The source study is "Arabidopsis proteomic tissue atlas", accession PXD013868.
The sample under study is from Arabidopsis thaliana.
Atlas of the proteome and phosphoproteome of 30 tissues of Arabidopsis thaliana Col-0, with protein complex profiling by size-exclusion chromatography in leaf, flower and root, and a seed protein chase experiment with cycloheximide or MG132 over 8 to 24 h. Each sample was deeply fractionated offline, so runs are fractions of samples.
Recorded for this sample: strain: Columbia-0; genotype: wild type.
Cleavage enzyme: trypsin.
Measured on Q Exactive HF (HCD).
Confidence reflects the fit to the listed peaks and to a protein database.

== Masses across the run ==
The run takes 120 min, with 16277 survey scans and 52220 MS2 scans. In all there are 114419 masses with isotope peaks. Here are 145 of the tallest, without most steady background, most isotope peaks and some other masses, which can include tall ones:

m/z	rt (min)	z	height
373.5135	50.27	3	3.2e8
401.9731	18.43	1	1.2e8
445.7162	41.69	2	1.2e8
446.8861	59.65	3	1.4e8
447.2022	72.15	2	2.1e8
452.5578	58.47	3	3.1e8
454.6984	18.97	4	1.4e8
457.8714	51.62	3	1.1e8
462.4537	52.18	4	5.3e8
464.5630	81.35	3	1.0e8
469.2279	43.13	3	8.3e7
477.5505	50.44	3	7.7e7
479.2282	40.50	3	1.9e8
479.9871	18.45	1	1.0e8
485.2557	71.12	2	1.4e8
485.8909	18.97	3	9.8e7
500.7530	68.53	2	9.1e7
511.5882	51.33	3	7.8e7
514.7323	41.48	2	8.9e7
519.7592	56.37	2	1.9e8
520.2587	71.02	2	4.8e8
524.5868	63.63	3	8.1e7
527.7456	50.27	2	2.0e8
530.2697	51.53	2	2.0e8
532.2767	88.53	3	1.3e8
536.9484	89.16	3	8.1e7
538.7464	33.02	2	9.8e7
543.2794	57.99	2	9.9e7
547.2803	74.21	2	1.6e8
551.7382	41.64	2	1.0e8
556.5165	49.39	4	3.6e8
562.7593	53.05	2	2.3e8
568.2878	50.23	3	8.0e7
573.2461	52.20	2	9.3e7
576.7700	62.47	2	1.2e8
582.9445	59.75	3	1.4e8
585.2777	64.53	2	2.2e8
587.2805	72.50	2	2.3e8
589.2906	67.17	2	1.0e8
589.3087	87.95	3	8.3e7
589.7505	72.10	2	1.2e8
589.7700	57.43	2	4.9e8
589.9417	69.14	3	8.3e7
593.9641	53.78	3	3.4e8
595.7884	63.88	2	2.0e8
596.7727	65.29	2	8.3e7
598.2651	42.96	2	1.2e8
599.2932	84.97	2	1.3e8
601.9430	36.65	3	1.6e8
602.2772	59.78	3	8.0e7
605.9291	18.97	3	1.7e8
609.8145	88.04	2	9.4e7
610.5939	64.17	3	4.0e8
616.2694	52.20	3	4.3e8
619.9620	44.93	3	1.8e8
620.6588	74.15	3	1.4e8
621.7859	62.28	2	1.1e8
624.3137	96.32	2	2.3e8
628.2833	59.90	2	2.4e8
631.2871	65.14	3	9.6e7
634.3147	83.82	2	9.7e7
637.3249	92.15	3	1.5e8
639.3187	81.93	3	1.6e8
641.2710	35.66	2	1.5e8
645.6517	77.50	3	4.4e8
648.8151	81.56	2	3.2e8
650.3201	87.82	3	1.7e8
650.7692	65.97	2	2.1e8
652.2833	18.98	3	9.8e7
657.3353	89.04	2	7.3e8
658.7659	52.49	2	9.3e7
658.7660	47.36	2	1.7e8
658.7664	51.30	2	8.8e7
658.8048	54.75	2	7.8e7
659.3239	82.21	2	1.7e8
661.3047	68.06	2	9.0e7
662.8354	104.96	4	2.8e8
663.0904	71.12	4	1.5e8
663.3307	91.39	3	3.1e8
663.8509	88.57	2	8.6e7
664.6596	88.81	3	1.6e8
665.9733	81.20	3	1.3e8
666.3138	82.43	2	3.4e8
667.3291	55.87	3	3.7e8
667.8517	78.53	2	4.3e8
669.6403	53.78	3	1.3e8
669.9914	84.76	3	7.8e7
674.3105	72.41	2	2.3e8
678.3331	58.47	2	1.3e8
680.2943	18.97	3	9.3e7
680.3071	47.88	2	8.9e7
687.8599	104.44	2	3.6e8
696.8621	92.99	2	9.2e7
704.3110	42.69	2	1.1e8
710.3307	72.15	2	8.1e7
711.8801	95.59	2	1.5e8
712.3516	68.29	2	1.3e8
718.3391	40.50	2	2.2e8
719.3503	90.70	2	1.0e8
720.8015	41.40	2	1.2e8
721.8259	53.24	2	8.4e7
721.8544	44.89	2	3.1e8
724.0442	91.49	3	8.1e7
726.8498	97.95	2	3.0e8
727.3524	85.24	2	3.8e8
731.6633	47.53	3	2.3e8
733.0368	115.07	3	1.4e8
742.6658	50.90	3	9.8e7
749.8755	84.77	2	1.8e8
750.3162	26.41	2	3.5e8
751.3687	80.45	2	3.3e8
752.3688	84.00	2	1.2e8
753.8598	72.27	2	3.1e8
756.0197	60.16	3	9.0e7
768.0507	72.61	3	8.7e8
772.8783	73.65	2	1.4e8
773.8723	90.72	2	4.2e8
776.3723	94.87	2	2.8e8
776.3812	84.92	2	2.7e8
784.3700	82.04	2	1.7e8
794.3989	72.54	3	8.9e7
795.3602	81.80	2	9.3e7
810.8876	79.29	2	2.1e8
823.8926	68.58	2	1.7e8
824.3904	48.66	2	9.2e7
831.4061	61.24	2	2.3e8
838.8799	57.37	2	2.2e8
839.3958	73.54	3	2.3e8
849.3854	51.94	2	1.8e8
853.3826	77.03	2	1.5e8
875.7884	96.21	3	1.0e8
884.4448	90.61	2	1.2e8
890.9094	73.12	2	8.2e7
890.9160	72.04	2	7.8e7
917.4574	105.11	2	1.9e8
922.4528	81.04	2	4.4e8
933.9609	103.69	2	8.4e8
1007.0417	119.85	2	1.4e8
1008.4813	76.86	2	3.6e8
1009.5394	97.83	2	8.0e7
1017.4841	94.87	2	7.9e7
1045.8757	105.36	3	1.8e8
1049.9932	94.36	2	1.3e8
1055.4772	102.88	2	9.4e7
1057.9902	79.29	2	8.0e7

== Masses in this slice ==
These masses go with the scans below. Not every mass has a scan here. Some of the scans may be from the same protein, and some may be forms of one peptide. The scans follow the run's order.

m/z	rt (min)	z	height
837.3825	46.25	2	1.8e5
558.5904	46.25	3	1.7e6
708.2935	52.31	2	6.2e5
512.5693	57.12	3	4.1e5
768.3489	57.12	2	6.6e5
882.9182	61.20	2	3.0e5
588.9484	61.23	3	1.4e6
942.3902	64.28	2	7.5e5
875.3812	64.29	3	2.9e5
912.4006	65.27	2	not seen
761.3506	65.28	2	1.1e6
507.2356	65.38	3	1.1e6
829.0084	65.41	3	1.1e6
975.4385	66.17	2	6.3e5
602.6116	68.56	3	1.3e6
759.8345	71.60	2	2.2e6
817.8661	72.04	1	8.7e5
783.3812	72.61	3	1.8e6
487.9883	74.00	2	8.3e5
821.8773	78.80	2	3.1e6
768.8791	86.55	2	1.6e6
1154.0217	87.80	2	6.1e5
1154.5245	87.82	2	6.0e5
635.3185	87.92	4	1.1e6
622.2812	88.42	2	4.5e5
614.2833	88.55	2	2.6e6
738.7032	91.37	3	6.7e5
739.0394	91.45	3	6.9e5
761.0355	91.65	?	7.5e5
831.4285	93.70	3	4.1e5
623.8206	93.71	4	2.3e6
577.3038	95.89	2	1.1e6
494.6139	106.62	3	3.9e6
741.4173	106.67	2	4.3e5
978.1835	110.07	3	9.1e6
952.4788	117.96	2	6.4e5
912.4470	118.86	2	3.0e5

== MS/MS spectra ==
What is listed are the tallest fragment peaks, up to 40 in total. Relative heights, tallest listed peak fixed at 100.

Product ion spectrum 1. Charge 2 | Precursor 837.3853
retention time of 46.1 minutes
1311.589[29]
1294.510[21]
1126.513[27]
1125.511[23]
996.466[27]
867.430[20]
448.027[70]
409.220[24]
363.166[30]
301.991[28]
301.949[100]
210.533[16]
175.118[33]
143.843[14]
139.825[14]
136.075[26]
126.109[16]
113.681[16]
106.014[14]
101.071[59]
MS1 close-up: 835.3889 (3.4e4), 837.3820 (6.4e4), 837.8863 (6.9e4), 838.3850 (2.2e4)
Best match: YAQWEESQKDYAR, probability 0.99
From: Cell cycle control crn (Crooked neck) protein-like (Q8GTX9)
Fragment assignments:
immonium Q: 101.071
immonium Y: 136.075
y1: 175.118
b3: 363.166
y3: 409.220
y7: 867.430
y8: 996.466
y9: 1125.511
y9+i: 1126.513
y10: 1311.589

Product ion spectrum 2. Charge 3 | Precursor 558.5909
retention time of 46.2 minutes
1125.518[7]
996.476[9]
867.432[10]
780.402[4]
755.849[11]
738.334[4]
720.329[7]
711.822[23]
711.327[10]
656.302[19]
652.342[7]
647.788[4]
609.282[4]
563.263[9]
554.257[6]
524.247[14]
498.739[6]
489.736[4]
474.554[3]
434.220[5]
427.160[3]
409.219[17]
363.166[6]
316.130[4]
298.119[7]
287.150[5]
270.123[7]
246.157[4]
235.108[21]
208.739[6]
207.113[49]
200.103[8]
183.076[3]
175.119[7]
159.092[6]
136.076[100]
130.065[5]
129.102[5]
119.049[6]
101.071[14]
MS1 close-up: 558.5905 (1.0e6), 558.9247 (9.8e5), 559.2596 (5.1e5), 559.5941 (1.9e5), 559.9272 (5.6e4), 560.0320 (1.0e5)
The same neutral mass as scan 1, in a different charge state and at about the same time. Shared peaks include that scan's b3, y1, y3, y7, y8 and y9.
Best match: YAQWEESQKDYAR, probability 0.99
From: Cell cycle control crn (Crooked neck) protein-like (Q8GTX9)
Fragment assignments:
immonium Q: 101.071
immonium Y: 136.076
immonium W: 159.092
y1: 175.119
int(AQ): 200.103
a2: 207.113
b2: 235.108
y2: 246.157
int(WE-H2O): 298.119
int(WE): 316.130
b3: 363.166
y3: 409.219
y7(2+): 434.220
y8-H2O(2+): 489.736
y8(2+): 498.739
y4: 524.247
y9-H2O(2+): 554.257
y9(2+): 563.263
y10-NH3(2+): 647.788
y5: 652.342
y10(2+): 656.302
y11-H2O(2+): 711.327
y11-NH3(2+): 711.822
y11(2+): 720.329
y12(2+): 755.849
y6: 780.402
y7: 867.432
y8: 996.476
y9: 1125.518

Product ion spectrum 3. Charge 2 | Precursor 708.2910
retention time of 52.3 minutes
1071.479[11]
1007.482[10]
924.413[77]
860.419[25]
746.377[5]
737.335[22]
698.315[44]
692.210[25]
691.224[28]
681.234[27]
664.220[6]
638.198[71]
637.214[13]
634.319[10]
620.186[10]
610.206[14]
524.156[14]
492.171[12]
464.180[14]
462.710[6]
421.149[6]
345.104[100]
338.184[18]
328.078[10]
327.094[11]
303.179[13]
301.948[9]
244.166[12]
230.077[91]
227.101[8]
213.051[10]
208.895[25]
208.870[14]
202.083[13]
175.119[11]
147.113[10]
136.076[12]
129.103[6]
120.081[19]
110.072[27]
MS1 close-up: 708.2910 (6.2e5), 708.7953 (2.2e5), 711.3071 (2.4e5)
Best match: NDDFPEPSGYM[+15.9949]K, probability 0.90
From: AT4G23670 protein (At4g23670, Q9SUR0)
Fragment assignments:
immonium F: 120.081
y1-H2O: 129.103
immonium Y: 136.076
y1: 147.113
a2: 202.083
b2-NH3: 213.051
int(PE): 227.101
b2: 230.077
b3-H2O: 327.094
b3-NH3: 328.078
b3: 345.104
y8(2+): 462.710
a4: 464.180
b4: 492.171
y6-CH4SO: 634.319
y6: 698.315
y8-CH4SO: 860.419
y8: 924.413
y9-CH4SO: 1007.482
y9: 1071.479

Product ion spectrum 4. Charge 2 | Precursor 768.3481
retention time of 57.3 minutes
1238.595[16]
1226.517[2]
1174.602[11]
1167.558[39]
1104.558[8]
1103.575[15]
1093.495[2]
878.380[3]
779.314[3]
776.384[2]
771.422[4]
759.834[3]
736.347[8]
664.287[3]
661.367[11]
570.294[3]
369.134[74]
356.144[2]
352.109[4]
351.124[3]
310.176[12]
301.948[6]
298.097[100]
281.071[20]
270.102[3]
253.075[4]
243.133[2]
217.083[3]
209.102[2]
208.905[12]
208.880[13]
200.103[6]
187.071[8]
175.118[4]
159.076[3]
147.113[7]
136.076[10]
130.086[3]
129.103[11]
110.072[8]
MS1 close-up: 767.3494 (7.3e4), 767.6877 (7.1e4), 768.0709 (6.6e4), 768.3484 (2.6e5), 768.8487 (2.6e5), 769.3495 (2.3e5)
Best match: C[+57.0215]HAPEEIEM[+15.9949]IYK, probability 0.90
From: Glucose-6-phosphate isomerase 1, chloroplastic (PGI1, Q8H103)
Fragment assignments:
immonium H: 110.072
y1-H2O: 129.103
y1-NH3: 130.086
immonium Y: 136.076
y1: 147.113
int(HA): 209.102
int(EI): 243.133
a2: 270.102
b2: 298.097
y2: 310.176
b3-H2O: 351.124
int(PEE): 356.144
b3: 369.134
y4: 570.294
p-CH4SO(2+): 736.347
p-NH3(2+): 759.834
y9: 1167.558
y10-CH4SO: 1174.602
b10: 1226.517
y10: 1238.595

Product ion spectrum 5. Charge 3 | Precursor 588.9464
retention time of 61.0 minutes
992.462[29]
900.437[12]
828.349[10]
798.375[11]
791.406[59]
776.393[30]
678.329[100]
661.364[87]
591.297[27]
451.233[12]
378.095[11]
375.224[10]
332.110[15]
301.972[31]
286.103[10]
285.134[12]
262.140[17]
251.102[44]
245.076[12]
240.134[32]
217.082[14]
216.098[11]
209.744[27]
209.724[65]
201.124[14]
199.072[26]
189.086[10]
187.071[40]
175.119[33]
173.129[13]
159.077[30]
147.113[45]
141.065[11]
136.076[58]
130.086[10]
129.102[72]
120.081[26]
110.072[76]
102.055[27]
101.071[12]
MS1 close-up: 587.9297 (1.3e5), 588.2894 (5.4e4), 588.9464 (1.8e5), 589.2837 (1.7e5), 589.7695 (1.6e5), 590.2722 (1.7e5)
Best match: EKWGEESQLSSEIDK, probability 0.90
From: Structural maintenance of chromosomes protein 3 (SMC3, Q56YN8)
Fragment assignments:
immonium Q: 101.071
a1: 102.055
y1-H2O: 129.102
y1-NH3: 130.086
y1: 147.113
b2-H2O: 240.134
y2: 262.140
y3: 375.224
y8-H2O(2+): 451.233
y5: 591.297
y6: 678.329
y7: 791.406
b7-H2O: 828.349

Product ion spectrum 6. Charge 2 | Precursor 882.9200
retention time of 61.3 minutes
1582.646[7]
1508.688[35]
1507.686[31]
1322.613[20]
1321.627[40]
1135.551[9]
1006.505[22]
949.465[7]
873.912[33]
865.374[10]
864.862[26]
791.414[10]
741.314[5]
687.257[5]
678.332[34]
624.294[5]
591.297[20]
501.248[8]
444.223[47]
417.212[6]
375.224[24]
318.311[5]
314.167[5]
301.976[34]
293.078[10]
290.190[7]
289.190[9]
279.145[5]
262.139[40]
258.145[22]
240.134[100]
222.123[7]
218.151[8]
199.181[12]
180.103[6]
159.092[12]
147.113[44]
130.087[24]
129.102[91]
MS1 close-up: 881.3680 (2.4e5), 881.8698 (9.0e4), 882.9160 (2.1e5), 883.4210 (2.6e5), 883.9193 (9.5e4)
The same neutral mass as scan 5, at another charge and at about the same time. Recurring here: that scan's y1, y2, y3, y5, y6 and y7.
Best match: EKWGEESQLSSEIDK, probability 0.99
From: Structural maintenance of chromosomes protein 3 (SMC3, Q56YN8)
Fragment assignments:
y1-H2O: 129.102
y1-NH3: 130.087
y1: 147.113
immonium W: 159.092
b2-H2O: 240.134
b2: 258.145
y2: 262.139
y3: 375.224
b3: 444.223
b4: 501.248
y5: 591.297
y11-NH3(2+): 624.294
y6: 678.332
b6-H2O: 741.314
y7: 791.414
p-H2O(2+): 873.912
y9: 1006.505
y10: 1135.551
y12: 1321.627
y13: 1507.686
y13+i: 1508.688

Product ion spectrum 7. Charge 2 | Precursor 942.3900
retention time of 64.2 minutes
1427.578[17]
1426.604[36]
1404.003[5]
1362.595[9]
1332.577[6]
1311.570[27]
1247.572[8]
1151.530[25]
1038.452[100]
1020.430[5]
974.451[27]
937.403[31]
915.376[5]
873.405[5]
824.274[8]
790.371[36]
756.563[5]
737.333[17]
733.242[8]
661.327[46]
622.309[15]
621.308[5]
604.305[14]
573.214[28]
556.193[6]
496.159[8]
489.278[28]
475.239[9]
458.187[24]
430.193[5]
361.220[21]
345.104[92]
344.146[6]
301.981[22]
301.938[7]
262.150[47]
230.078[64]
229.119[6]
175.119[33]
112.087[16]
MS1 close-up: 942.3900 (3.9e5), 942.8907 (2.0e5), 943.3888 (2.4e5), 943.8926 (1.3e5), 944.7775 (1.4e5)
Best match: NDDLDC[+57.0215]ITM[+15.9949]EGDQVSR, probability 0.99
From: Structural maintenance of chromosomes protein 3 (SMC3, Q56YN8)
Fragment assignments:
immonium R-NH3: 112.087
y1: 175.119
int(DL): 229.119
b2: 230.078
y2: 262.150
int(DDL): 344.146
b3: 345.104
y3: 361.220
a4: 430.193
b4: 458.187
y4: 489.278
b5-NH3: 556.193
b5: 573.214
y5: 604.305
y6: 661.327
b6: 733.242
y7: 790.371
y8-CH4SO: 873.405
y8: 937.403
y9-CH4SO: 974.451
y9: 1038.452
y10: 1151.530
y11-CH4SO: 1247.572
y11: 1311.570
y12-CH4SO: 1362.595
y12: 1426.604

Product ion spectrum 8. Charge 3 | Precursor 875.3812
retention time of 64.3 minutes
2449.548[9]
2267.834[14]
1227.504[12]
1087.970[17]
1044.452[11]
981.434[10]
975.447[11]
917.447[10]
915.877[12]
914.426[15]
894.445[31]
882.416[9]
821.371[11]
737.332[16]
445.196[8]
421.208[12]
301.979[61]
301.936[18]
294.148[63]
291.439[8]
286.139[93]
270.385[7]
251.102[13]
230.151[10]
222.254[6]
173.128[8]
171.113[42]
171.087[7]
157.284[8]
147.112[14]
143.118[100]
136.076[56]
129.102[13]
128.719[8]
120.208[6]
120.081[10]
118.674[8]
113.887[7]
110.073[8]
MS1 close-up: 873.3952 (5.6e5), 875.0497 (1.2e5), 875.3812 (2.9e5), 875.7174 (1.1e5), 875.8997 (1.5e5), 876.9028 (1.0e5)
Best match: GLDYSEMSVAYRPSHADATYDM[+15.9949]K isolated at M+1, probability 0.90
From: Chorismate synthase, chloroplastic (EMB1144, P57720)
Fragment assignments:
immonium H: 110.073
y1-H2O: 129.102
immonium Y: 136.076
a2: 143.118
y1: 147.112
b2: 171.113
y2-CH4SO: 230.151
int(YS): 251.102
b3: 286.139
y2: 294.148
int(SVAY): 421.208
y14(2+): 821.371
y16-CH4SO(2+): 882.416
y16(2+): 914.426
y18(2+): 1044.452
y19(2+): 1087.970

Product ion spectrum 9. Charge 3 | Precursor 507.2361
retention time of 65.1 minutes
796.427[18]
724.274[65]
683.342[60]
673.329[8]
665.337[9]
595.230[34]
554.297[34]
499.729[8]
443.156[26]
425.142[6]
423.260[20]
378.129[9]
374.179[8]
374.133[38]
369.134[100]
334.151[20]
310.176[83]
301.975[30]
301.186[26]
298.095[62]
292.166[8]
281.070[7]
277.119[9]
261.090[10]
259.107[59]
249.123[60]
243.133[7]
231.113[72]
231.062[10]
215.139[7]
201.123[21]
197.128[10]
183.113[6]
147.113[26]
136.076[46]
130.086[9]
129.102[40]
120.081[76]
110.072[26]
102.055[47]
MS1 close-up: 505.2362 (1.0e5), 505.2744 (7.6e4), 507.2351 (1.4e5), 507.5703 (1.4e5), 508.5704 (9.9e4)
Compared with scan 4, this peptide measures about 16.00 Da lighter. Shared peaks include that scan's b2, b3, y1 and y2. Moved by the same mass: that scan's y4 to 554.297.
Best match: C[+57.0215]HAPEEIEMIYK, probability 0.99
From: Glucose-6-phosphate isomerase 1, chloroplastic (PGI1, Q8H103)
Fragment assignments:
immonium E: 102.055
immonium H: 110.072
y1-H2O: 129.102
y1-NH3: 130.086
immonium Y: 136.076
y1: 147.113
int(EI-CO): 215.139
int(EI): 243.133
int(EM): 261.090
y2-H2O: 292.166
b2: 298.095
y2: 310.176
b3: 369.134
y3: 423.260
y4: 554.297
b5: 595.230
y5-H2O: 665.337
y5: 683.342
b6: 724.274
y6: 796.427

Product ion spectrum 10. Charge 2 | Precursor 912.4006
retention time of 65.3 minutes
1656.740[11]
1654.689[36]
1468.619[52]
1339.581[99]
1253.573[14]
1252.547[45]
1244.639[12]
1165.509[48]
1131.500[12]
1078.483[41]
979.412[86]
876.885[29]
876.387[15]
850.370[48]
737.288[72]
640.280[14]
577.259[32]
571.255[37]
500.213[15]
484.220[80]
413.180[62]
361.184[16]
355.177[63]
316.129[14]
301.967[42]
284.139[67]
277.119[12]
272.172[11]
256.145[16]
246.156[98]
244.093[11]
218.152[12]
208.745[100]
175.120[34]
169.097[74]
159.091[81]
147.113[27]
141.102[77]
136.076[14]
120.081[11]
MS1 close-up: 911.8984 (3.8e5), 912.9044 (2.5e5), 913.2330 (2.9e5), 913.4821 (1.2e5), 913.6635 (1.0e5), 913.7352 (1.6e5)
Best match: APWESSSVEIC[+57.0215]SEDAR isolated at M+1, probability 0.99
From: Uncharacterized protein (C24_LOCUS10670, A0A5S9X6U9)
Fragment assignments:
a2: 141.102
immonium W: 159.091
b2: 169.097
y1: 175.120
y2: 246.156
int(PW-CO): 256.145
int(PW): 284.139
int(WE): 316.129
b3: 355.177
y3: 361.184
int(PWE): 413.180
b4: 484.220
int(PWES): 500.213
b5: 571.255
y5: 577.259
b6-H2O: 640.280
y6: 737.288
y7: 850.370
y15(2+): 876.387
y15(2+)+i: 876.885
y8: 979.412
y9: 1078.483
y10: 1165.509
y11: 1252.547
y12: 1339.581
y13: 1468.619
y14: 1654.689

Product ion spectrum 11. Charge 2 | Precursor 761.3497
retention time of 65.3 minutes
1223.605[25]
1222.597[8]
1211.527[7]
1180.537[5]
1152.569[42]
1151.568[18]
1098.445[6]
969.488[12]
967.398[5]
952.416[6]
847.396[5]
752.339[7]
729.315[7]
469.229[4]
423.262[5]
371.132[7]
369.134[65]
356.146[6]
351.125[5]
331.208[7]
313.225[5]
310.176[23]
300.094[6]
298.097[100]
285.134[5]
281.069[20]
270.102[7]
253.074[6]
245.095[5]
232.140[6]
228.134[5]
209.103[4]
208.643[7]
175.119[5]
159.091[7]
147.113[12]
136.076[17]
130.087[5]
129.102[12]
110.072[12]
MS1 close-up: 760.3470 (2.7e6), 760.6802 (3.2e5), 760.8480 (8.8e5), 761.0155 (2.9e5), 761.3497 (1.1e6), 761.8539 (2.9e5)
Best match: C[+57.0215]HAPEEIEMIYK isolated at M+2, probability 0.85
From: Glucose-6-phosphate isomerase 1, chloroplastic (PGI1, Q8H103)
Fragment assignments:
immonium H: 110.072
y1-H2O: 129.102
y1-NH3: 130.087
immonium Y: 136.076
y1: 147.113
int(HA): 209.103
a2: 270.102
b2: 298.097
y2: 310.176
b3-H2O: 351.125
int(PEE): 356.146
b3: 369.134
y3: 423.262
int(PEEI): 469.229
int(PEEIEM): 729.315
y9: 1151.568
y9+i: 1152.569
y10: 1222.597
y10+i: 1223.605

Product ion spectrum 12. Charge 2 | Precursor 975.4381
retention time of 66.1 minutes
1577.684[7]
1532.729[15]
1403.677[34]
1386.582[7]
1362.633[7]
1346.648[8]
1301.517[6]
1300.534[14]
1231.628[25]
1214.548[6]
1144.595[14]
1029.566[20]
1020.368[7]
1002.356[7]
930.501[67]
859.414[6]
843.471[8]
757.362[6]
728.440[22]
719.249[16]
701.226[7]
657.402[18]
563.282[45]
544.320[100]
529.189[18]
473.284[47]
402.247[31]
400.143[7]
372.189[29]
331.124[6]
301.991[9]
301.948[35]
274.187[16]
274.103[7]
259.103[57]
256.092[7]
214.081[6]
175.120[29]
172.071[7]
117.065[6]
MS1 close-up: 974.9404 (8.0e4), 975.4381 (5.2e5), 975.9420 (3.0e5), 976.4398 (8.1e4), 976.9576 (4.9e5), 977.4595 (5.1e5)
Best match: SGEGSEGDSDVSDAIAAQVR, probability 0.99
From: T7N9.6 (Q9LFY5)
Fragment assignments:
a2: 117.065
y1: 175.120
b3-H2O: 256.092
b3: 274.103
y2: 274.187
b4: 331.124
b5-H2O: 400.143
y3: 402.247
y4: 473.284
b6-H2O: 529.189
y5: 544.320
y6: 657.402
b8-H2O: 701.226
b8: 719.249
y7: 728.440
y8: 843.471
y9: 930.501
b11-H2O: 1002.356
b11: 1020.368
y10: 1029.566
y11: 1144.595
y12: 1231.628
y13: 1346.648
y14: 1403.677
y15: 1532.729

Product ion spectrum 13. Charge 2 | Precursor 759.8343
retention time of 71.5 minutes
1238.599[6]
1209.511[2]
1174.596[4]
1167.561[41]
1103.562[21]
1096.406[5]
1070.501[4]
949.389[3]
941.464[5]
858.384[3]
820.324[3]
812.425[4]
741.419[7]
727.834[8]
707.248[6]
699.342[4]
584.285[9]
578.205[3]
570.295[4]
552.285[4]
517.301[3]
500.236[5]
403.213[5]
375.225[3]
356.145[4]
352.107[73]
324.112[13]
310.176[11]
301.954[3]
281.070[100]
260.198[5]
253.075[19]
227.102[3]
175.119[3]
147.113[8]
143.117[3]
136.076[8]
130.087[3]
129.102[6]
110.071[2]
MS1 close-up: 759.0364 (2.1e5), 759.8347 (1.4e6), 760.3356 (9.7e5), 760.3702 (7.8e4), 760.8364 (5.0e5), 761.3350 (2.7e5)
Relative to scan 4, this peptide measures about 17.03 Da lighter. Shared peaks include scan 4's y1, y2, y4, y9 and y10. Shifted by that mass: that scan's b2 to 281.070, b3 to 352.107.
Best match: C[+39.9949]HAPEEIEM[+15.9949]IYK, probability 0.75
From: Glucose-6-phosphate isomerase 1, chloroplastic (PGI1, Q8H103), if the peptide is right
Fragment assignments:
immonium H: 110.071
y1-H2O: 129.102
y1-NH3: 130.087
immonium Y: 136.076
y1: 147.113
int(PE): 227.102
a2: 253.075
b2: 281.070
y2: 310.176
a3: 324.112
b3: 352.107
int(PEE): 356.145
y4-H2O: 552.285
y4: 570.295
b5: 578.205
y9(2+): 584.285
y5: 699.342
b6: 707.248
p-CH4SO(2+): 727.834
y6: 812.425
b7: 820.324
y7: 941.464
y8: 1070.501
b9: 1096.406
y9-CH4SO: 1103.562
y9: 1167.561
y10-CH4SO: 1174.596
y10: 1238.599

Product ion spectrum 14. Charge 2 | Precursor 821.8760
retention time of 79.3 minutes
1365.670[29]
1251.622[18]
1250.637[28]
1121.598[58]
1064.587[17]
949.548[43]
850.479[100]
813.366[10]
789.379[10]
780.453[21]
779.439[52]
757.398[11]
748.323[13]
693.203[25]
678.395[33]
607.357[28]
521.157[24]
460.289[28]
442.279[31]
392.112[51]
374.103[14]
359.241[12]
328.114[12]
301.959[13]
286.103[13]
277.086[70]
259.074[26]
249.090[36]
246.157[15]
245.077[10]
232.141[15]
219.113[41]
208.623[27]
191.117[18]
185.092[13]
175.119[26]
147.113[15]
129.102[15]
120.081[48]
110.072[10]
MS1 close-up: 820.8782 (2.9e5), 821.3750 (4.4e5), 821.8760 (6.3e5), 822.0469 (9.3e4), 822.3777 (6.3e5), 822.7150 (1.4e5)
Best match: M[+15.9949]EDEGDVATAFTLAR isolated at M+1, probability 0.90
From: Ribose-phosphate pyrophosphokinase 3, chloroplastic (PRS3, Q93Z66)
Fragment assignments:
immonium F: 120.081
y1: 175.119
int(AF-CO): 191.117
int(AF): 219.113
int(ED): 245.077
y2: 246.157
a2: 249.090
b2-H2O: 259.074
b2: 277.086
b3-CH4SO: 328.114
y3: 359.241
b3-H2O: 374.103
b3: 392.112
y4-H2O: 442.279
y4: 460.289
b4: 521.157
y5: 607.357
y6: 678.395
b6: 693.203
y7: 779.439
p-CH4SO(2+): 789.379
y8: 850.479
y9: 949.548
y11: 1121.598
y12: 1250.637
y13: 1365.670

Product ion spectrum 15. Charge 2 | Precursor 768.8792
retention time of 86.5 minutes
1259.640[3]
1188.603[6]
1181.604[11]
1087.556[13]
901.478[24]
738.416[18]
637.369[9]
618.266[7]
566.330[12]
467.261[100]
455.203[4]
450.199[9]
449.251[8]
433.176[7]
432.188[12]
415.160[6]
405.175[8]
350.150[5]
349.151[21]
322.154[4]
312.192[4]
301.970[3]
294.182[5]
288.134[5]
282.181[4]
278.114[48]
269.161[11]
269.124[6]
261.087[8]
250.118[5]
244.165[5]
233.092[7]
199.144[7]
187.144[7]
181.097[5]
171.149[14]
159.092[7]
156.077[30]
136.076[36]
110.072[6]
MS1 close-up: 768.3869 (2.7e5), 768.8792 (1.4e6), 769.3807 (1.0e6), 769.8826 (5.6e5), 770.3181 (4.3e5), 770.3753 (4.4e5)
Best match: YNATWYTAVPTIH, probability 0.99
From: Oxalate--CoA ligase (AAE3, Q9SMT7)
Fragment assignments:
immonium H: 110.072
immonium Y: 136.076
y1: 156.077
immonium W: 159.092
a2: 250.118
b2-NH3: 261.087
y2: 269.161
b2: 278.114
int(TW): 288.134
int(PTI-H2O): 294.182
int(PTI): 312.192
int(WY-CO): 322.154
b3: 349.151
int(WY): 350.150
b4-H2O: 432.188
b4-NH3: 433.176
y4-H2O: 449.251
b4: 450.199
y4: 467.261
y5: 566.330
b5-H2O: 618.266
y6: 637.369
y7: 738.416
y8: 901.478
y9: 1087.556
y10: 1188.603
y11: 1259.640

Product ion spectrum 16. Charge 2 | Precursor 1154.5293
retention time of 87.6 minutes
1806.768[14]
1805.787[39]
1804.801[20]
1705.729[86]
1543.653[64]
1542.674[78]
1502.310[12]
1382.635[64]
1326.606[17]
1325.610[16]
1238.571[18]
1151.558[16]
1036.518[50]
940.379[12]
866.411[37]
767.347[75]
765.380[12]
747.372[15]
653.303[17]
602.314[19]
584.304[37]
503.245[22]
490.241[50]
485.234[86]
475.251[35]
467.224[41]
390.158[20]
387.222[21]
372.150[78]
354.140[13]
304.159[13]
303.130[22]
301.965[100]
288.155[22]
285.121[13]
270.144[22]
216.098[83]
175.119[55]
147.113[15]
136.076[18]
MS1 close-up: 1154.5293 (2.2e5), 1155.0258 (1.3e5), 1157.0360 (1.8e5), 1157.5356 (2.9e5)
Best match: SQSSIVYC[+57.0215]GSSDGLVNYWER isolated at M+1, probability 0.99
From: Uncharacterized protein (At4g34380, A0A178UYD7)
Fragment assignments:
immonium Y: 136.076
y1: 175.119
b2: 216.098
int(SSI-H2O): 270.144
b3-H2O: 285.121
int(SSI): 288.155
b3: 303.130
y2: 304.159
b4-H2O: 372.150
int(SSIV): 387.222
b4: 390.158
a5: 475.251
b5-H2O: 485.234
y3: 490.241
b5: 503.245
b6-H2O: 584.304
b6: 602.314
y4: 653.303
b7-H2O: 747.372
b7: 765.380
y5: 767.347
y6: 866.411
y8: 1036.518
y9: 1151.558
y10: 1238.571
y11: 1325.610
y11+i: 1326.606
y12: 1382.635
y13: 1542.674
y14: 1705.729
y15: 1804.801

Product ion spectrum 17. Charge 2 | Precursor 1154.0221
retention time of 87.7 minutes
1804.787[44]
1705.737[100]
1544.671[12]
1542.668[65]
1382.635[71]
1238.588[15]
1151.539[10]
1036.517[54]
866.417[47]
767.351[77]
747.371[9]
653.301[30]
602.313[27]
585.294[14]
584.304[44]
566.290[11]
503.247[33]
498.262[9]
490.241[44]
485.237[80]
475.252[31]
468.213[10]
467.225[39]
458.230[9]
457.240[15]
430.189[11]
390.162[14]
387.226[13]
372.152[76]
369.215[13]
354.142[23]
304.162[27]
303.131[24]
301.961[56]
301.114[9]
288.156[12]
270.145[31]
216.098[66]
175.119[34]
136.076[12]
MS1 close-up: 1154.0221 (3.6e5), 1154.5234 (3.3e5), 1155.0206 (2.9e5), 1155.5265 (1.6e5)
Best match: SQSSIVYC[+57.0215]GSSDGLVNYWER, probability 0.99
From: Uncharacterized protein (At4g34380, A0A178UYD7)
Fragment assignments:
immonium Y: 136.076
y1: 175.119
b2: 216.098
int(SSI-H2O): 270.145
int(SSI): 288.156
b3: 303.131
y2: 304.162
b4-H2O: 372.152
int(SSIV): 387.226
b4: 390.162
a5: 475.252
b5-H2O: 485.237
y3: 490.241
b5: 503.247
b6-H2O: 584.304
b6-NH3: 585.294
b6: 602.313
y4: 653.301
b7-H2O: 747.371
y5: 767.351
y6: 866.417
y8: 1036.517
y9: 1151.539
y10: 1238.588
y12: 1382.635
y13: 1542.668
y14: 1705.737
y15: 1804.787

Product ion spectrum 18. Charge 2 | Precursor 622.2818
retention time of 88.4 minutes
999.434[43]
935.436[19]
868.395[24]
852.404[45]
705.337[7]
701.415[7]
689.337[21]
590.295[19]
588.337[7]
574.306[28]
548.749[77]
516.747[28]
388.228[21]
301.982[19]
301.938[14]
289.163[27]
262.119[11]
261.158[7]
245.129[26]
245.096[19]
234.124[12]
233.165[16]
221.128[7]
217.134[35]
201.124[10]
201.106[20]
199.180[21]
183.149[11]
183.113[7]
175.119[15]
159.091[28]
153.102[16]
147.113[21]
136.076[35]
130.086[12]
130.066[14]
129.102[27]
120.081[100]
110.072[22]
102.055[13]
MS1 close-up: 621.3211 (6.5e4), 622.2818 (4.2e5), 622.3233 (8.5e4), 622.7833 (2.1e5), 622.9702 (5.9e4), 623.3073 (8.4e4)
Best match: FPM[+15.9949]YDWVGGR, probability 0.99
From: Glucose-6-phosphate isomerase 1, chloroplastic (PGI1, Q8H103)
Fragment assignments:
immonium F: 120.081
immonium Y: 136.076
immonium W: 159.091
y1: 175.119
a2: 217.134
int(PM[+15.9949]): 245.096
b2: 245.129
y3: 289.163
y4: 388.228
y9-CH4SO(2+): 516.747
y9(2+): 548.749
y5: 574.306
y6: 689.337
y7: 852.404
y8-CH4SO: 935.436
y8: 999.434

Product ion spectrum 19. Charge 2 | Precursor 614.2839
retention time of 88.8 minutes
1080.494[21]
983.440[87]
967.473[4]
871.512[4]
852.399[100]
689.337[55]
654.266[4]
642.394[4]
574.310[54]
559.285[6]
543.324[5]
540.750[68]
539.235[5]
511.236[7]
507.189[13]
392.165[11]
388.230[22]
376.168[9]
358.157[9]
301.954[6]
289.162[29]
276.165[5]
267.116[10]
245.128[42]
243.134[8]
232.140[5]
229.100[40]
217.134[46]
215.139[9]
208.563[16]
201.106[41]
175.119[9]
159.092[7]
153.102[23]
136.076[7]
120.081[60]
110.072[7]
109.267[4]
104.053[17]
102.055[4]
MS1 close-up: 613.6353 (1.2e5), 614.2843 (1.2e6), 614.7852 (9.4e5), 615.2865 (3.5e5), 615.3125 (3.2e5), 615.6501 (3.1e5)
Against scan 18, the neutral mass is about 16.00 Da lighter. Shared peaks include that scan's b2, y1, y3, y4, y5, y6 and y7. Moved by the same mass, divided by the ion's charge: scan 18's y8 to 983.440, y9(2+) to 540.750.
Best match: FPMYDWVGGR, probability 0.99
From: Glucose-6-phosphate isomerase 1, chloroplastic (PGI1, Q8H103)
Fragment assignments:
immonium M: 104.053
immonium F: 120.081
immonium Y: 136.076
immonium W: 159.092
y1: 175.119
int(PM-CO): 201.106
a2: 217.134
int(PM): 229.100
y2: 232.140
b2: 245.128
y3: 289.162
b3-H2O: 358.157
b3: 376.168
y4: 388.230
int(PMY): 392.165
int(PMYD): 507.189
a4: 511.236
b4: 539.235
y9(2+): 540.750
y5: 574.310
b5: 654.266
y6: 689.337
y7: 852.399
y8: 983.440
y9: 1080.494

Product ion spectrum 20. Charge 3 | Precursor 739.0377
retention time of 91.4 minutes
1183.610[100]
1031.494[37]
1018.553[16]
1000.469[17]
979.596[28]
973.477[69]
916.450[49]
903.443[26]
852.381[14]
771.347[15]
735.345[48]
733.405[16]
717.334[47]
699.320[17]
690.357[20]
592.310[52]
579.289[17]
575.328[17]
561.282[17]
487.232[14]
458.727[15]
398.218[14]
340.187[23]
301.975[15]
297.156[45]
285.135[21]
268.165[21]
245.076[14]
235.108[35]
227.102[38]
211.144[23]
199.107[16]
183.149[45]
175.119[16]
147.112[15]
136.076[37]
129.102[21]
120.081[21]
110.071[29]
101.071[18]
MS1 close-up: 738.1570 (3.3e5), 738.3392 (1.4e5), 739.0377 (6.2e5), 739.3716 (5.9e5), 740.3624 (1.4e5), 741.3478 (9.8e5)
Best match: HFLYSSPAQPLGPEDLTWR isolated at M+1, probability 0.99
From: hypothetical protein (AT9943_LOCUS19346, A0A7G2FF47)
Fragment assignments:
immonium Q: 101.071
immonium H: 110.071
immonium F: 120.081
immonium Y: 136.076
y1: 175.119
int(PL-CO): 183.149
int(PE-CO): 199.107
int(PL): 211.144
int(PE): 227.102
int(ED): 245.076
int(PLG): 268.165
b2: 285.135
int(PAQ): 297.156
b3: 398.218
y7(2+): 458.727
b4: 561.282
y4: 575.328
y10(2+): 592.310
y5: 690.357
b6-H2O: 717.334
b6: 735.345
b8: 903.443
y7: 916.450
y8: 973.477
b9: 1031.494
y10: 1183.610

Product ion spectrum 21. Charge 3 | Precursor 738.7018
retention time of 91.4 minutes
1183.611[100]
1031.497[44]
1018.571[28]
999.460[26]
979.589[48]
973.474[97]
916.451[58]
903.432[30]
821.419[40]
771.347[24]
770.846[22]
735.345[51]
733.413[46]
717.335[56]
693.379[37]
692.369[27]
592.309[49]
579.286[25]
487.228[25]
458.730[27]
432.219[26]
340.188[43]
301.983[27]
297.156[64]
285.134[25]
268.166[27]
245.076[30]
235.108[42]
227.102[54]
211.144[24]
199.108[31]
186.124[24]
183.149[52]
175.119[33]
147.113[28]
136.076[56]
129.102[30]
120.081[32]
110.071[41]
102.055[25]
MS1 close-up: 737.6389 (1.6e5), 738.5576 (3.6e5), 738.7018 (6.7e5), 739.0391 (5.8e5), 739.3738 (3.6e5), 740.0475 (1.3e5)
Best match: HFLYSSPAQPLGPEDLTWR, probability 0.90
From: hypothetical protein (AT9943_LOCUS19346, A0A7G2FF47)
Fragment assignments:
immonium E: 102.055
immonium H: 110.071
immonium F: 120.081
immonium Y: 136.076
y1: 175.119
int(PL-CO): 183.149
int(PE-CO): 199.108
int(PL): 211.144
int(PE): 227.102
int(ED): 245.076
int(PLG): 268.166
b2: 285.134
int(PAQ): 297.156
y7(2+): 458.730
y10(2+): 592.309
b6-H2O: 717.335
b6: 735.345
b8: 903.432
y7: 916.451
y8: 973.474
b9: 1031.497
y10: 1183.611

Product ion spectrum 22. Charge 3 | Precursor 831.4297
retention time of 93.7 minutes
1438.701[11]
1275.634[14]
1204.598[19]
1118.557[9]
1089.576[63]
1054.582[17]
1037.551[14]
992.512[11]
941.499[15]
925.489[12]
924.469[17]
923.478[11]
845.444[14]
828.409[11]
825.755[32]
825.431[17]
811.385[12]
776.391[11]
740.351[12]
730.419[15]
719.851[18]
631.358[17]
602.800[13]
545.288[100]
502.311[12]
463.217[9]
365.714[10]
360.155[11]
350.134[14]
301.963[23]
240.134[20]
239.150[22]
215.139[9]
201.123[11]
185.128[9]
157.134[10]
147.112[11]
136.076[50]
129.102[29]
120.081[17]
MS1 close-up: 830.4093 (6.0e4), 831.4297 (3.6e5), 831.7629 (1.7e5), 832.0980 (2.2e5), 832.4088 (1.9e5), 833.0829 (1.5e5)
Best match: QKEEELALLYADPFDVEAQRK, probability 0.99
From: Protein DNA-DAMAGE INDUCIBLE 1 (DDI1, Q1EBV4)
Fragment assignments:
b2-H2O(2+): 120.081
y1-H2O: 129.102
immonium Y: 136.076
y1: 147.112
int(LA-CO): 157.134
int(LA): 185.128
b2-H2O: 239.150
b2-NH3: 240.134
int(YAD): 350.134
int(DPF): 360.155
y6(2+): 365.714
int(LYAD): 463.217
y4: 502.311
y9(2+): 545.288
y10(2+): 602.800
y5: 631.358
y12(2+): 719.851
y6: 730.419
b6-NH3: 740.351
y13(2+): 776.391
b7-NH3: 811.385
p-H2O(3+): 825.431
p-NH3(3+): 825.755
b7: 828.409
y7: 845.444
b8-H2O: 923.478
b8-NH3: 924.469
b8: 941.499
y8: 992.512
b9-NH3: 1037.551
b9: 1054.582
y9: 1089.576
y19(2+): 1118.557
y10: 1204.598
y11: 1275.634
y12: 1438.701

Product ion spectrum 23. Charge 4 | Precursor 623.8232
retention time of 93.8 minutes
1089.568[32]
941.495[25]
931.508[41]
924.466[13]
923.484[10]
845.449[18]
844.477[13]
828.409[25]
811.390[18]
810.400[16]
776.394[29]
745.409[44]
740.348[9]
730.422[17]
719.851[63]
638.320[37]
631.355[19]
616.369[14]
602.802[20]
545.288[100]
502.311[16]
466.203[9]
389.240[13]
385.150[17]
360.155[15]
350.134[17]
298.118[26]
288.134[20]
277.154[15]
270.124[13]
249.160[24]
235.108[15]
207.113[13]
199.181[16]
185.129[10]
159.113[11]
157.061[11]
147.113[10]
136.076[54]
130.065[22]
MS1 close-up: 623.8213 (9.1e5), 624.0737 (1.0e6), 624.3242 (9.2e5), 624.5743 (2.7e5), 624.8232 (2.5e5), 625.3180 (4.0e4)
Same neutral mass as scan 22, at another charge and at about the same time. The peaks in common include scan 22's y5, y6, y7, y9, y9(2+), y10(2+), y12(2+) and y13(2+).
Best match: QKEEELALLYADPFDVEAQRK, probability 0.99
From: Protein DNA-DAMAGE INDUCIBLE 1 (DDI1, Q1EBV4)
Fragment assignments:
immonium Y: 136.076
y1: 147.113
int(LA): 185.129
int(YA-CO): 207.113
int(YA): 235.108
int(LY-CO): 249.160
int(LY): 277.154
int(YAD): 350.134
int(DPF): 360.155
y4: 502.311
y9(2+): 545.288
y10(2+): 602.802
y5: 631.355
y11(2+): 638.320
y12(2+): 719.851
y6: 730.422
b6-NH3: 740.348
y13(2+): 776.394
b7-H2O: 810.400
b7-NH3: 811.390
b7: 828.409
y7: 845.449
b8-H2O: 923.484
b8-NH3: 924.466
b8: 941.495
y9: 1089.568
Likely also present: EWSVENILEK, 2+, precursor 623.82. Ions: y3 389.240, y5 616.369, y6 745.409, y7 844.477, y8 931.508

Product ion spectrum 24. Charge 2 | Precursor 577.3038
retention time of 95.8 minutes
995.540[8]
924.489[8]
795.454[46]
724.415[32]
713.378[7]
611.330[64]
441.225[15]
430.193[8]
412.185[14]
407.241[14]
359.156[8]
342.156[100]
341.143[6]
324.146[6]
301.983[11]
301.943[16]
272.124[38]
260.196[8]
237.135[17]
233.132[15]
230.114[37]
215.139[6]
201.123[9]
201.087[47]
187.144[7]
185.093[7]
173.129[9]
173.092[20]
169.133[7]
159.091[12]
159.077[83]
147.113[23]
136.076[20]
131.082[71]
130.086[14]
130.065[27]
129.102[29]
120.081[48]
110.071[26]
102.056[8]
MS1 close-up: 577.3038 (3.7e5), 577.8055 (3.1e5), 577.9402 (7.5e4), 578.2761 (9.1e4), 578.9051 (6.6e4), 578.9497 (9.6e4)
Best match: SAAEALGLVHW, probability 0.99
From: Uncharacterized protein (C24_LOCUS10670, A0A5S9X6U9)
Fragment assignments:
immonium E: 102.056
immonium H: 110.071
a2: 131.082
b2: 159.077
immonium W: 159.091
int(AE-CO): 173.092
int(AE): 201.087
b3: 230.114
int(VH): 237.135
int(AAE): 272.124
y2-H2O: 324.146
b4-H2O: 341.143
y2: 342.156
b4: 359.156
int(GLVH): 407.241
b5-H2O: 412.185
b5: 430.193
y3: 441.225
y5: 611.330
b8: 713.378
y6: 724.415
y7: 795.454
y8: 924.489
y9: 995.540

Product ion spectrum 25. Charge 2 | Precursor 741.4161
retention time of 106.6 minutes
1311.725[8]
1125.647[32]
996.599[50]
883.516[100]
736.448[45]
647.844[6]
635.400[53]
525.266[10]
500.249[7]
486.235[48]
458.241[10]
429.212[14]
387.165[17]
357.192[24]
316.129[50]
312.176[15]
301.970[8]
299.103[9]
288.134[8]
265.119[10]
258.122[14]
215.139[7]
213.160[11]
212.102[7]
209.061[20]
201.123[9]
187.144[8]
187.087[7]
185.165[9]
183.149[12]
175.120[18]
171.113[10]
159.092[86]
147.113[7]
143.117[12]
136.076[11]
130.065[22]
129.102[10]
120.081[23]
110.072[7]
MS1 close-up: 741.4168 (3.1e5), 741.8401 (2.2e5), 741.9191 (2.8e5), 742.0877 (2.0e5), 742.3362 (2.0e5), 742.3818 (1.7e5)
Best match: VAWEIFTPLLHR, probability 0.99
From: Glucose-6-phosphate 1-dehydrogenase 6, cytoplasmic (G6PD6, Q9FJI5)
Fragment assignments:
immonium H: 110.072
immonium F: 120.081
a2: 143.117
immonium W: 159.092
b2: 171.113
y1: 175.120
int(AW): 258.122
int(WE-CO): 288.134
y2: 312.176
int(WE): 316.129
b3: 357.192
int(AWE): 387.165
int(WEI): 429.212
a4: 458.241
b4: 486.235
int(AWEI): 500.249
y5: 635.400
y6: 736.448
y7: 883.516
y8: 996.599
y9: 1125.647
y10: 1311.725

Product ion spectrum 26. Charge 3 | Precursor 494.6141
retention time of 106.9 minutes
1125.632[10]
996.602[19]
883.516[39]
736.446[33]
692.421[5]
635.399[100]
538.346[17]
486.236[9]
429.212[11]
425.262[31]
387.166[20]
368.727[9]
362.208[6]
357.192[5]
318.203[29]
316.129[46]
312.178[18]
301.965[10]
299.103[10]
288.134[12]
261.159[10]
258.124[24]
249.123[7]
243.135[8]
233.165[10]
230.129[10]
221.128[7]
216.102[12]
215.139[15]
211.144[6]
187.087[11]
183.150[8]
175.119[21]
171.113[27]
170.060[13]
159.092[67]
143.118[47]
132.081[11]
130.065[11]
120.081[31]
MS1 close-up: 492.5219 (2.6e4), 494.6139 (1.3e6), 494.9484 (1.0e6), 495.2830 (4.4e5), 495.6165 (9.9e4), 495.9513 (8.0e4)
The same neutral mass as scan 25, in a different charge state and at about the same time. The peaks in common include that scan's b4, y1, y2, y5, y6, y7, y8 and y9.
Best match: VAWEIFTPLLHR, probability 0.99
From: Glucose-6-phosphate 1-dehydrogenase 6, cytoplasmic (G6PD6, Q9FJI5)
Fragment assignments:
immonium F: 120.081
a2: 143.118
immonium W: 159.092
b2: 171.113
y1: 175.119
int(PL-CO): 183.150
int(PL): 211.144
int(EI-CO): 215.139
int(FT-CO): 221.128
int(AW-CO): 230.129
int(IF-CO): 233.165
int(EI): 243.135
int(FT): 249.123
int(AW): 258.124
int(IF): 261.159
int(WE-CO): 288.134
y2: 312.178
int(WE): 316.129
y5(2+): 318.203
b3: 357.192
int(IFT): 362.208
y6(2+): 368.727
int(AWE): 387.166
y3: 425.262
int(WEI): 429.212
b4: 486.236
y4: 538.346
y5: 635.399
y6: 736.446
y7: 883.516
y8: 996.602
y9: 1125.632

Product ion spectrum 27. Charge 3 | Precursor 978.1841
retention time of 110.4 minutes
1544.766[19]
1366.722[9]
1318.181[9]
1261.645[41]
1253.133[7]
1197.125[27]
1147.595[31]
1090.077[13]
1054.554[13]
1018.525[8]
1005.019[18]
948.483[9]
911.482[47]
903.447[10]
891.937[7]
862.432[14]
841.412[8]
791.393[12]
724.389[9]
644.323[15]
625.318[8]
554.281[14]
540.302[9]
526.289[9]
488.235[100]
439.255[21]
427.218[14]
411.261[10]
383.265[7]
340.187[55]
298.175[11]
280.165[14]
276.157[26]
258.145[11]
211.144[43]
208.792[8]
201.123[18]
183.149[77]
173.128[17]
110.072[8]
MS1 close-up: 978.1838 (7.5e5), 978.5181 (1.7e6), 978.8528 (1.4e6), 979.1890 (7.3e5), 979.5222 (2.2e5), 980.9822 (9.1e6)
Best match: ISPIEVDAVLLTHPDVSQGVAFGVPDEK, probability 0.99
From: Oxalate--CoA ligase (AAE3, Q9SMT7)
Fragment assignments:
immonium H: 110.072
a2: 173.128
int(PI-CO): 183.149
b2: 201.123
int(PI): 211.144
y2-H2O: 258.145
y2: 276.157
b3-H2O: 280.165
b3: 298.175
int(PIE): 340.187
a4: 383.265
b4: 411.261
int(SPIE): 427.218
int(PIEV): 439.255
y4: 488.235
b5: 540.302
int(PIEVD): 554.281
int(PIEVDA): 625.318
y6: 644.323
y7: 791.393
y16(2+): 841.412
y8: 862.432
y17(2+): 891.937
y26(3+): 911.482
y18(2+): 948.483
y19(2+): 1005.019
y10: 1018.525
y20(2+): 1054.554
y21(2+): 1090.077
y22(2+): 1147.595
y23(2+): 1197.125
y24-NH3(2+): 1253.133
y24(2+): 1261.645
y25(2+): 1318.181
y26(2+): 1366.722
y15: 1544.766

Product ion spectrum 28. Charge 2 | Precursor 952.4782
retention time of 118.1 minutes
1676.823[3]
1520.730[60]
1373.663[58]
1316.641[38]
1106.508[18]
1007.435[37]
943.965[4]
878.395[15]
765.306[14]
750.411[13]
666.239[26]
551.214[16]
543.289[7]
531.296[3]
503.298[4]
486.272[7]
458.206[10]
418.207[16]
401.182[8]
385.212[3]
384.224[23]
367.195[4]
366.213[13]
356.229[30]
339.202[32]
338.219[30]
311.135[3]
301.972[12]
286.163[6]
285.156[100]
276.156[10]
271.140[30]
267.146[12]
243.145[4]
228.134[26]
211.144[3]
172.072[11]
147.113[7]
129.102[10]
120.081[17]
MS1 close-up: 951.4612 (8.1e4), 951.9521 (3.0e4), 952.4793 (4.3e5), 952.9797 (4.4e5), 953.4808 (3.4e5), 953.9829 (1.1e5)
Best match: INGVFGPLVELVDC[+57.0215]DEK, probability 0.99
From: Structural maintenance of chromosomes protein 3 (SMC3, Q56YN8)
Fragment assignments:
immonium F: 120.081
y1-H2O: 129.102
y1: 147.113
int(NG): 172.072
int(PL): 211.144
b2: 228.134
b3-H2O: 267.146
int(NGV): 271.140
y2: 276.156
b3: 285.156
a4: 356.229
b4-H2O: 366.213
b4-NH3: 367.195
b4: 384.224
int(NGVF): 418.207
a5: 503.298
b5: 531.296
y4: 551.214
y5: 666.239
y6: 765.306
y7: 878.395
p-NH3(2+): 943.965
y8: 1007.435
y9: 1106.508
y11: 1316.641
y12: 1373.663
y13: 1520.730
y15: 1676.823

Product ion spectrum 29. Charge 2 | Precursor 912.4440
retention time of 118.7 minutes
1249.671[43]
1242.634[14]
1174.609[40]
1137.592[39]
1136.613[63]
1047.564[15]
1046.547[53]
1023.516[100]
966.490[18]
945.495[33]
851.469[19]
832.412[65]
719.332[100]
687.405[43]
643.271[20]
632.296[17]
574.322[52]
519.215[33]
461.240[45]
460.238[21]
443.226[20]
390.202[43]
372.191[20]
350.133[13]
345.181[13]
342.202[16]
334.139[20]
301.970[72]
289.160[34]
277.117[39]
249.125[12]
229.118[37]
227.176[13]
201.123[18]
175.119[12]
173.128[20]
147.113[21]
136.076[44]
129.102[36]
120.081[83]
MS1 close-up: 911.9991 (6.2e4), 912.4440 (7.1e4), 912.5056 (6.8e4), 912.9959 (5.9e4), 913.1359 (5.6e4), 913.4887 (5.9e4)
Best match: DAFSDLQTLISLDDNR isolated at M+1, probability 0.99
From: Uncharacterized protein (C24_LOCUS10670, A0A5S9X6U9)
Fragment assignments:
immonium F: 120.081
y1: 175.119
y2: 289.160
b3: 334.139
int(FSD): 350.133
y4: 519.215
y5: 632.296
y6: 719.332
y7: 832.412
y8: 945.495
y9: 1046.547
y10: 1174.609

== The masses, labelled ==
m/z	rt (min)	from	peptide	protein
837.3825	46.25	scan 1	YAQWEESQKDYAR	Cell cycle control crn (Crooked neck) protein-like (Q8GTX9)
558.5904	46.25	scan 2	YAQWEESQKDYAR	Cell cycle control crn (Crooked neck) protein-like (Q8GTX9)
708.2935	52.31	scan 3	NDDFPEPSGYM[+15.9949]K	AT4G23670 protein (Q9SUR0)
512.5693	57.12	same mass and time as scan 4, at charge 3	C[+57.0215]HAPEEIEM[+15.9949]IYK	PGI1
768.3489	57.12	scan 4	C[+57.0215]HAPEEIEM[+15.9949]IYK	PGI1
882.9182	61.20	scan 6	EKWGEESQLSSEIDK	SMC3
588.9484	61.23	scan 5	EKWGEESQLSSEIDK	SMC3
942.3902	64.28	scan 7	NDDLDC[+57.0215]ITM[+15.9949]EGDQVSR	SMC3
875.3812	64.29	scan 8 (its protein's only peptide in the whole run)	GLDYSEMSVAYRPSHADATYDM[+15.9949]K isolated at M+1	EMB1144 (rests on one peptide)
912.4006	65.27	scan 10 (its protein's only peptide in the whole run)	APWESSSVEIC[+57.0215]SEDAR isolated at M+1	Uncharacterized protein (A0A5S9X6U9) (rests on one peptide)
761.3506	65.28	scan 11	C[+57.0215]HAPEEIEMIYK isolated at M+2	PGI1
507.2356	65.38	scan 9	C[+57.0215]HAPEEIEMIYK	PGI1
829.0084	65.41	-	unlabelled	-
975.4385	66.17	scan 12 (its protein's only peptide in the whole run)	SGEGSEGDSDVSDAIAAQVR	T7N9.6 (Q9LFY5) (rests on one peptide)
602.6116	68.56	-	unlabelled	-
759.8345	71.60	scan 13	C[+39.9949]HAPEEIEM[+15.9949]IYK (uncertain)	PGI1, if the peptide is right
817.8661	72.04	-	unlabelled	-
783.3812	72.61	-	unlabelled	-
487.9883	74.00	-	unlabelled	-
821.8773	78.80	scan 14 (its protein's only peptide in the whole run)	M[+15.9949]EDEGDVATAFTLAR isolated at M+1	PRS3 (rests on one peptide)
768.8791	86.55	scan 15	YNATWYTAVPTIH	AAE3
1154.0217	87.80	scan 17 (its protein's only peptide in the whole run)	SQSSIVYC[+57.0215]GSSDGLVNYWER	Uncharacterized protein (A0A178UYD7) (rests on one peptide)
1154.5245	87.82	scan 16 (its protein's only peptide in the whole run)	SQSSIVYC[+57.0215]GSSDGLVNYWER isolated at M+1	Uncharacterized protein (A0A178UYD7) (rests on one peptide)
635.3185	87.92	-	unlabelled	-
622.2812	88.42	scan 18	FPM[+15.9949]YDWVGGR	PGI1
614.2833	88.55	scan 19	FPMYDWVGGR	PGI1
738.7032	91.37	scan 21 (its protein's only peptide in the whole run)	HFLYSSPAQPLGPEDLTWR	hypothetical protein (A0A7G2FF47) (rests on one peptide)
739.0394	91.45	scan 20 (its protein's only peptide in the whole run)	HFLYSSPAQPLGPEDLTWR isolated at M+1	hypothetical protein (A0A7G2FF47) (rests on one peptide)
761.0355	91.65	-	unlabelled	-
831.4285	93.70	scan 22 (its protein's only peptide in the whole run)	QKEEELALLYADPFDVEAQRK	DDI1 (rests on one peptide)
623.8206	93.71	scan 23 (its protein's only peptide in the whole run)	QKEEELALLYADPFDVEAQRK	DDI1 (rests on one peptide)
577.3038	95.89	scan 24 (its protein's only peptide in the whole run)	SAAEALGLVHW	Uncharacterized protein (A0A5S9X6U9) (rests on one peptide)
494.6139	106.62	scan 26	VAWEIFTPLLHR	G6PD6
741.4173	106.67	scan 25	VAWEIFTPLLHR	G6PD6
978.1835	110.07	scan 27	ISPIEVDAVLLTHPDVSQGVAFGVPDEK	AAE3
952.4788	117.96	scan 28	INGVFGPLVELVDC[+57.0215]DEK	SMC3
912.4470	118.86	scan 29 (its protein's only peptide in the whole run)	DAFSDLQTLISLDDNR isolated at M+1	Uncharacterized protein (A0A5S9X6U9) (rests on one peptide)

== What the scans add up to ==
- Scans 4, 9, 11, 18 and 19: 2 peptides of Glucose-6-phosphate isomerase 1, chloroplastic (PGI1, Q8H103). These scans cover residues 299-308 and 564-575 of its 613 residues. Scan 13 may belong here too.
- Scans 5, 6, 7 and 28: 3 peptides of Structural maintenance of chromosomes protein 3 (SMC3, Q56YN8). These scans cover residues 471-485, 521-537 and 636-651 of its 1204 residues.
- Scans 10, 24 and 29: 3 peptides of Uncharacterized protein (C24_LOCUS10670, A0A5S9X6U9). These scans cover residues 102-117, 306-321 and 427-437 of its 437 residues.
- Scans 15 and 27: 2 peptides of Oxalate--CoA ligase (AAE3, Q9SMT7). These scans cover residues 252-264 and 421-448 of its 514 residues.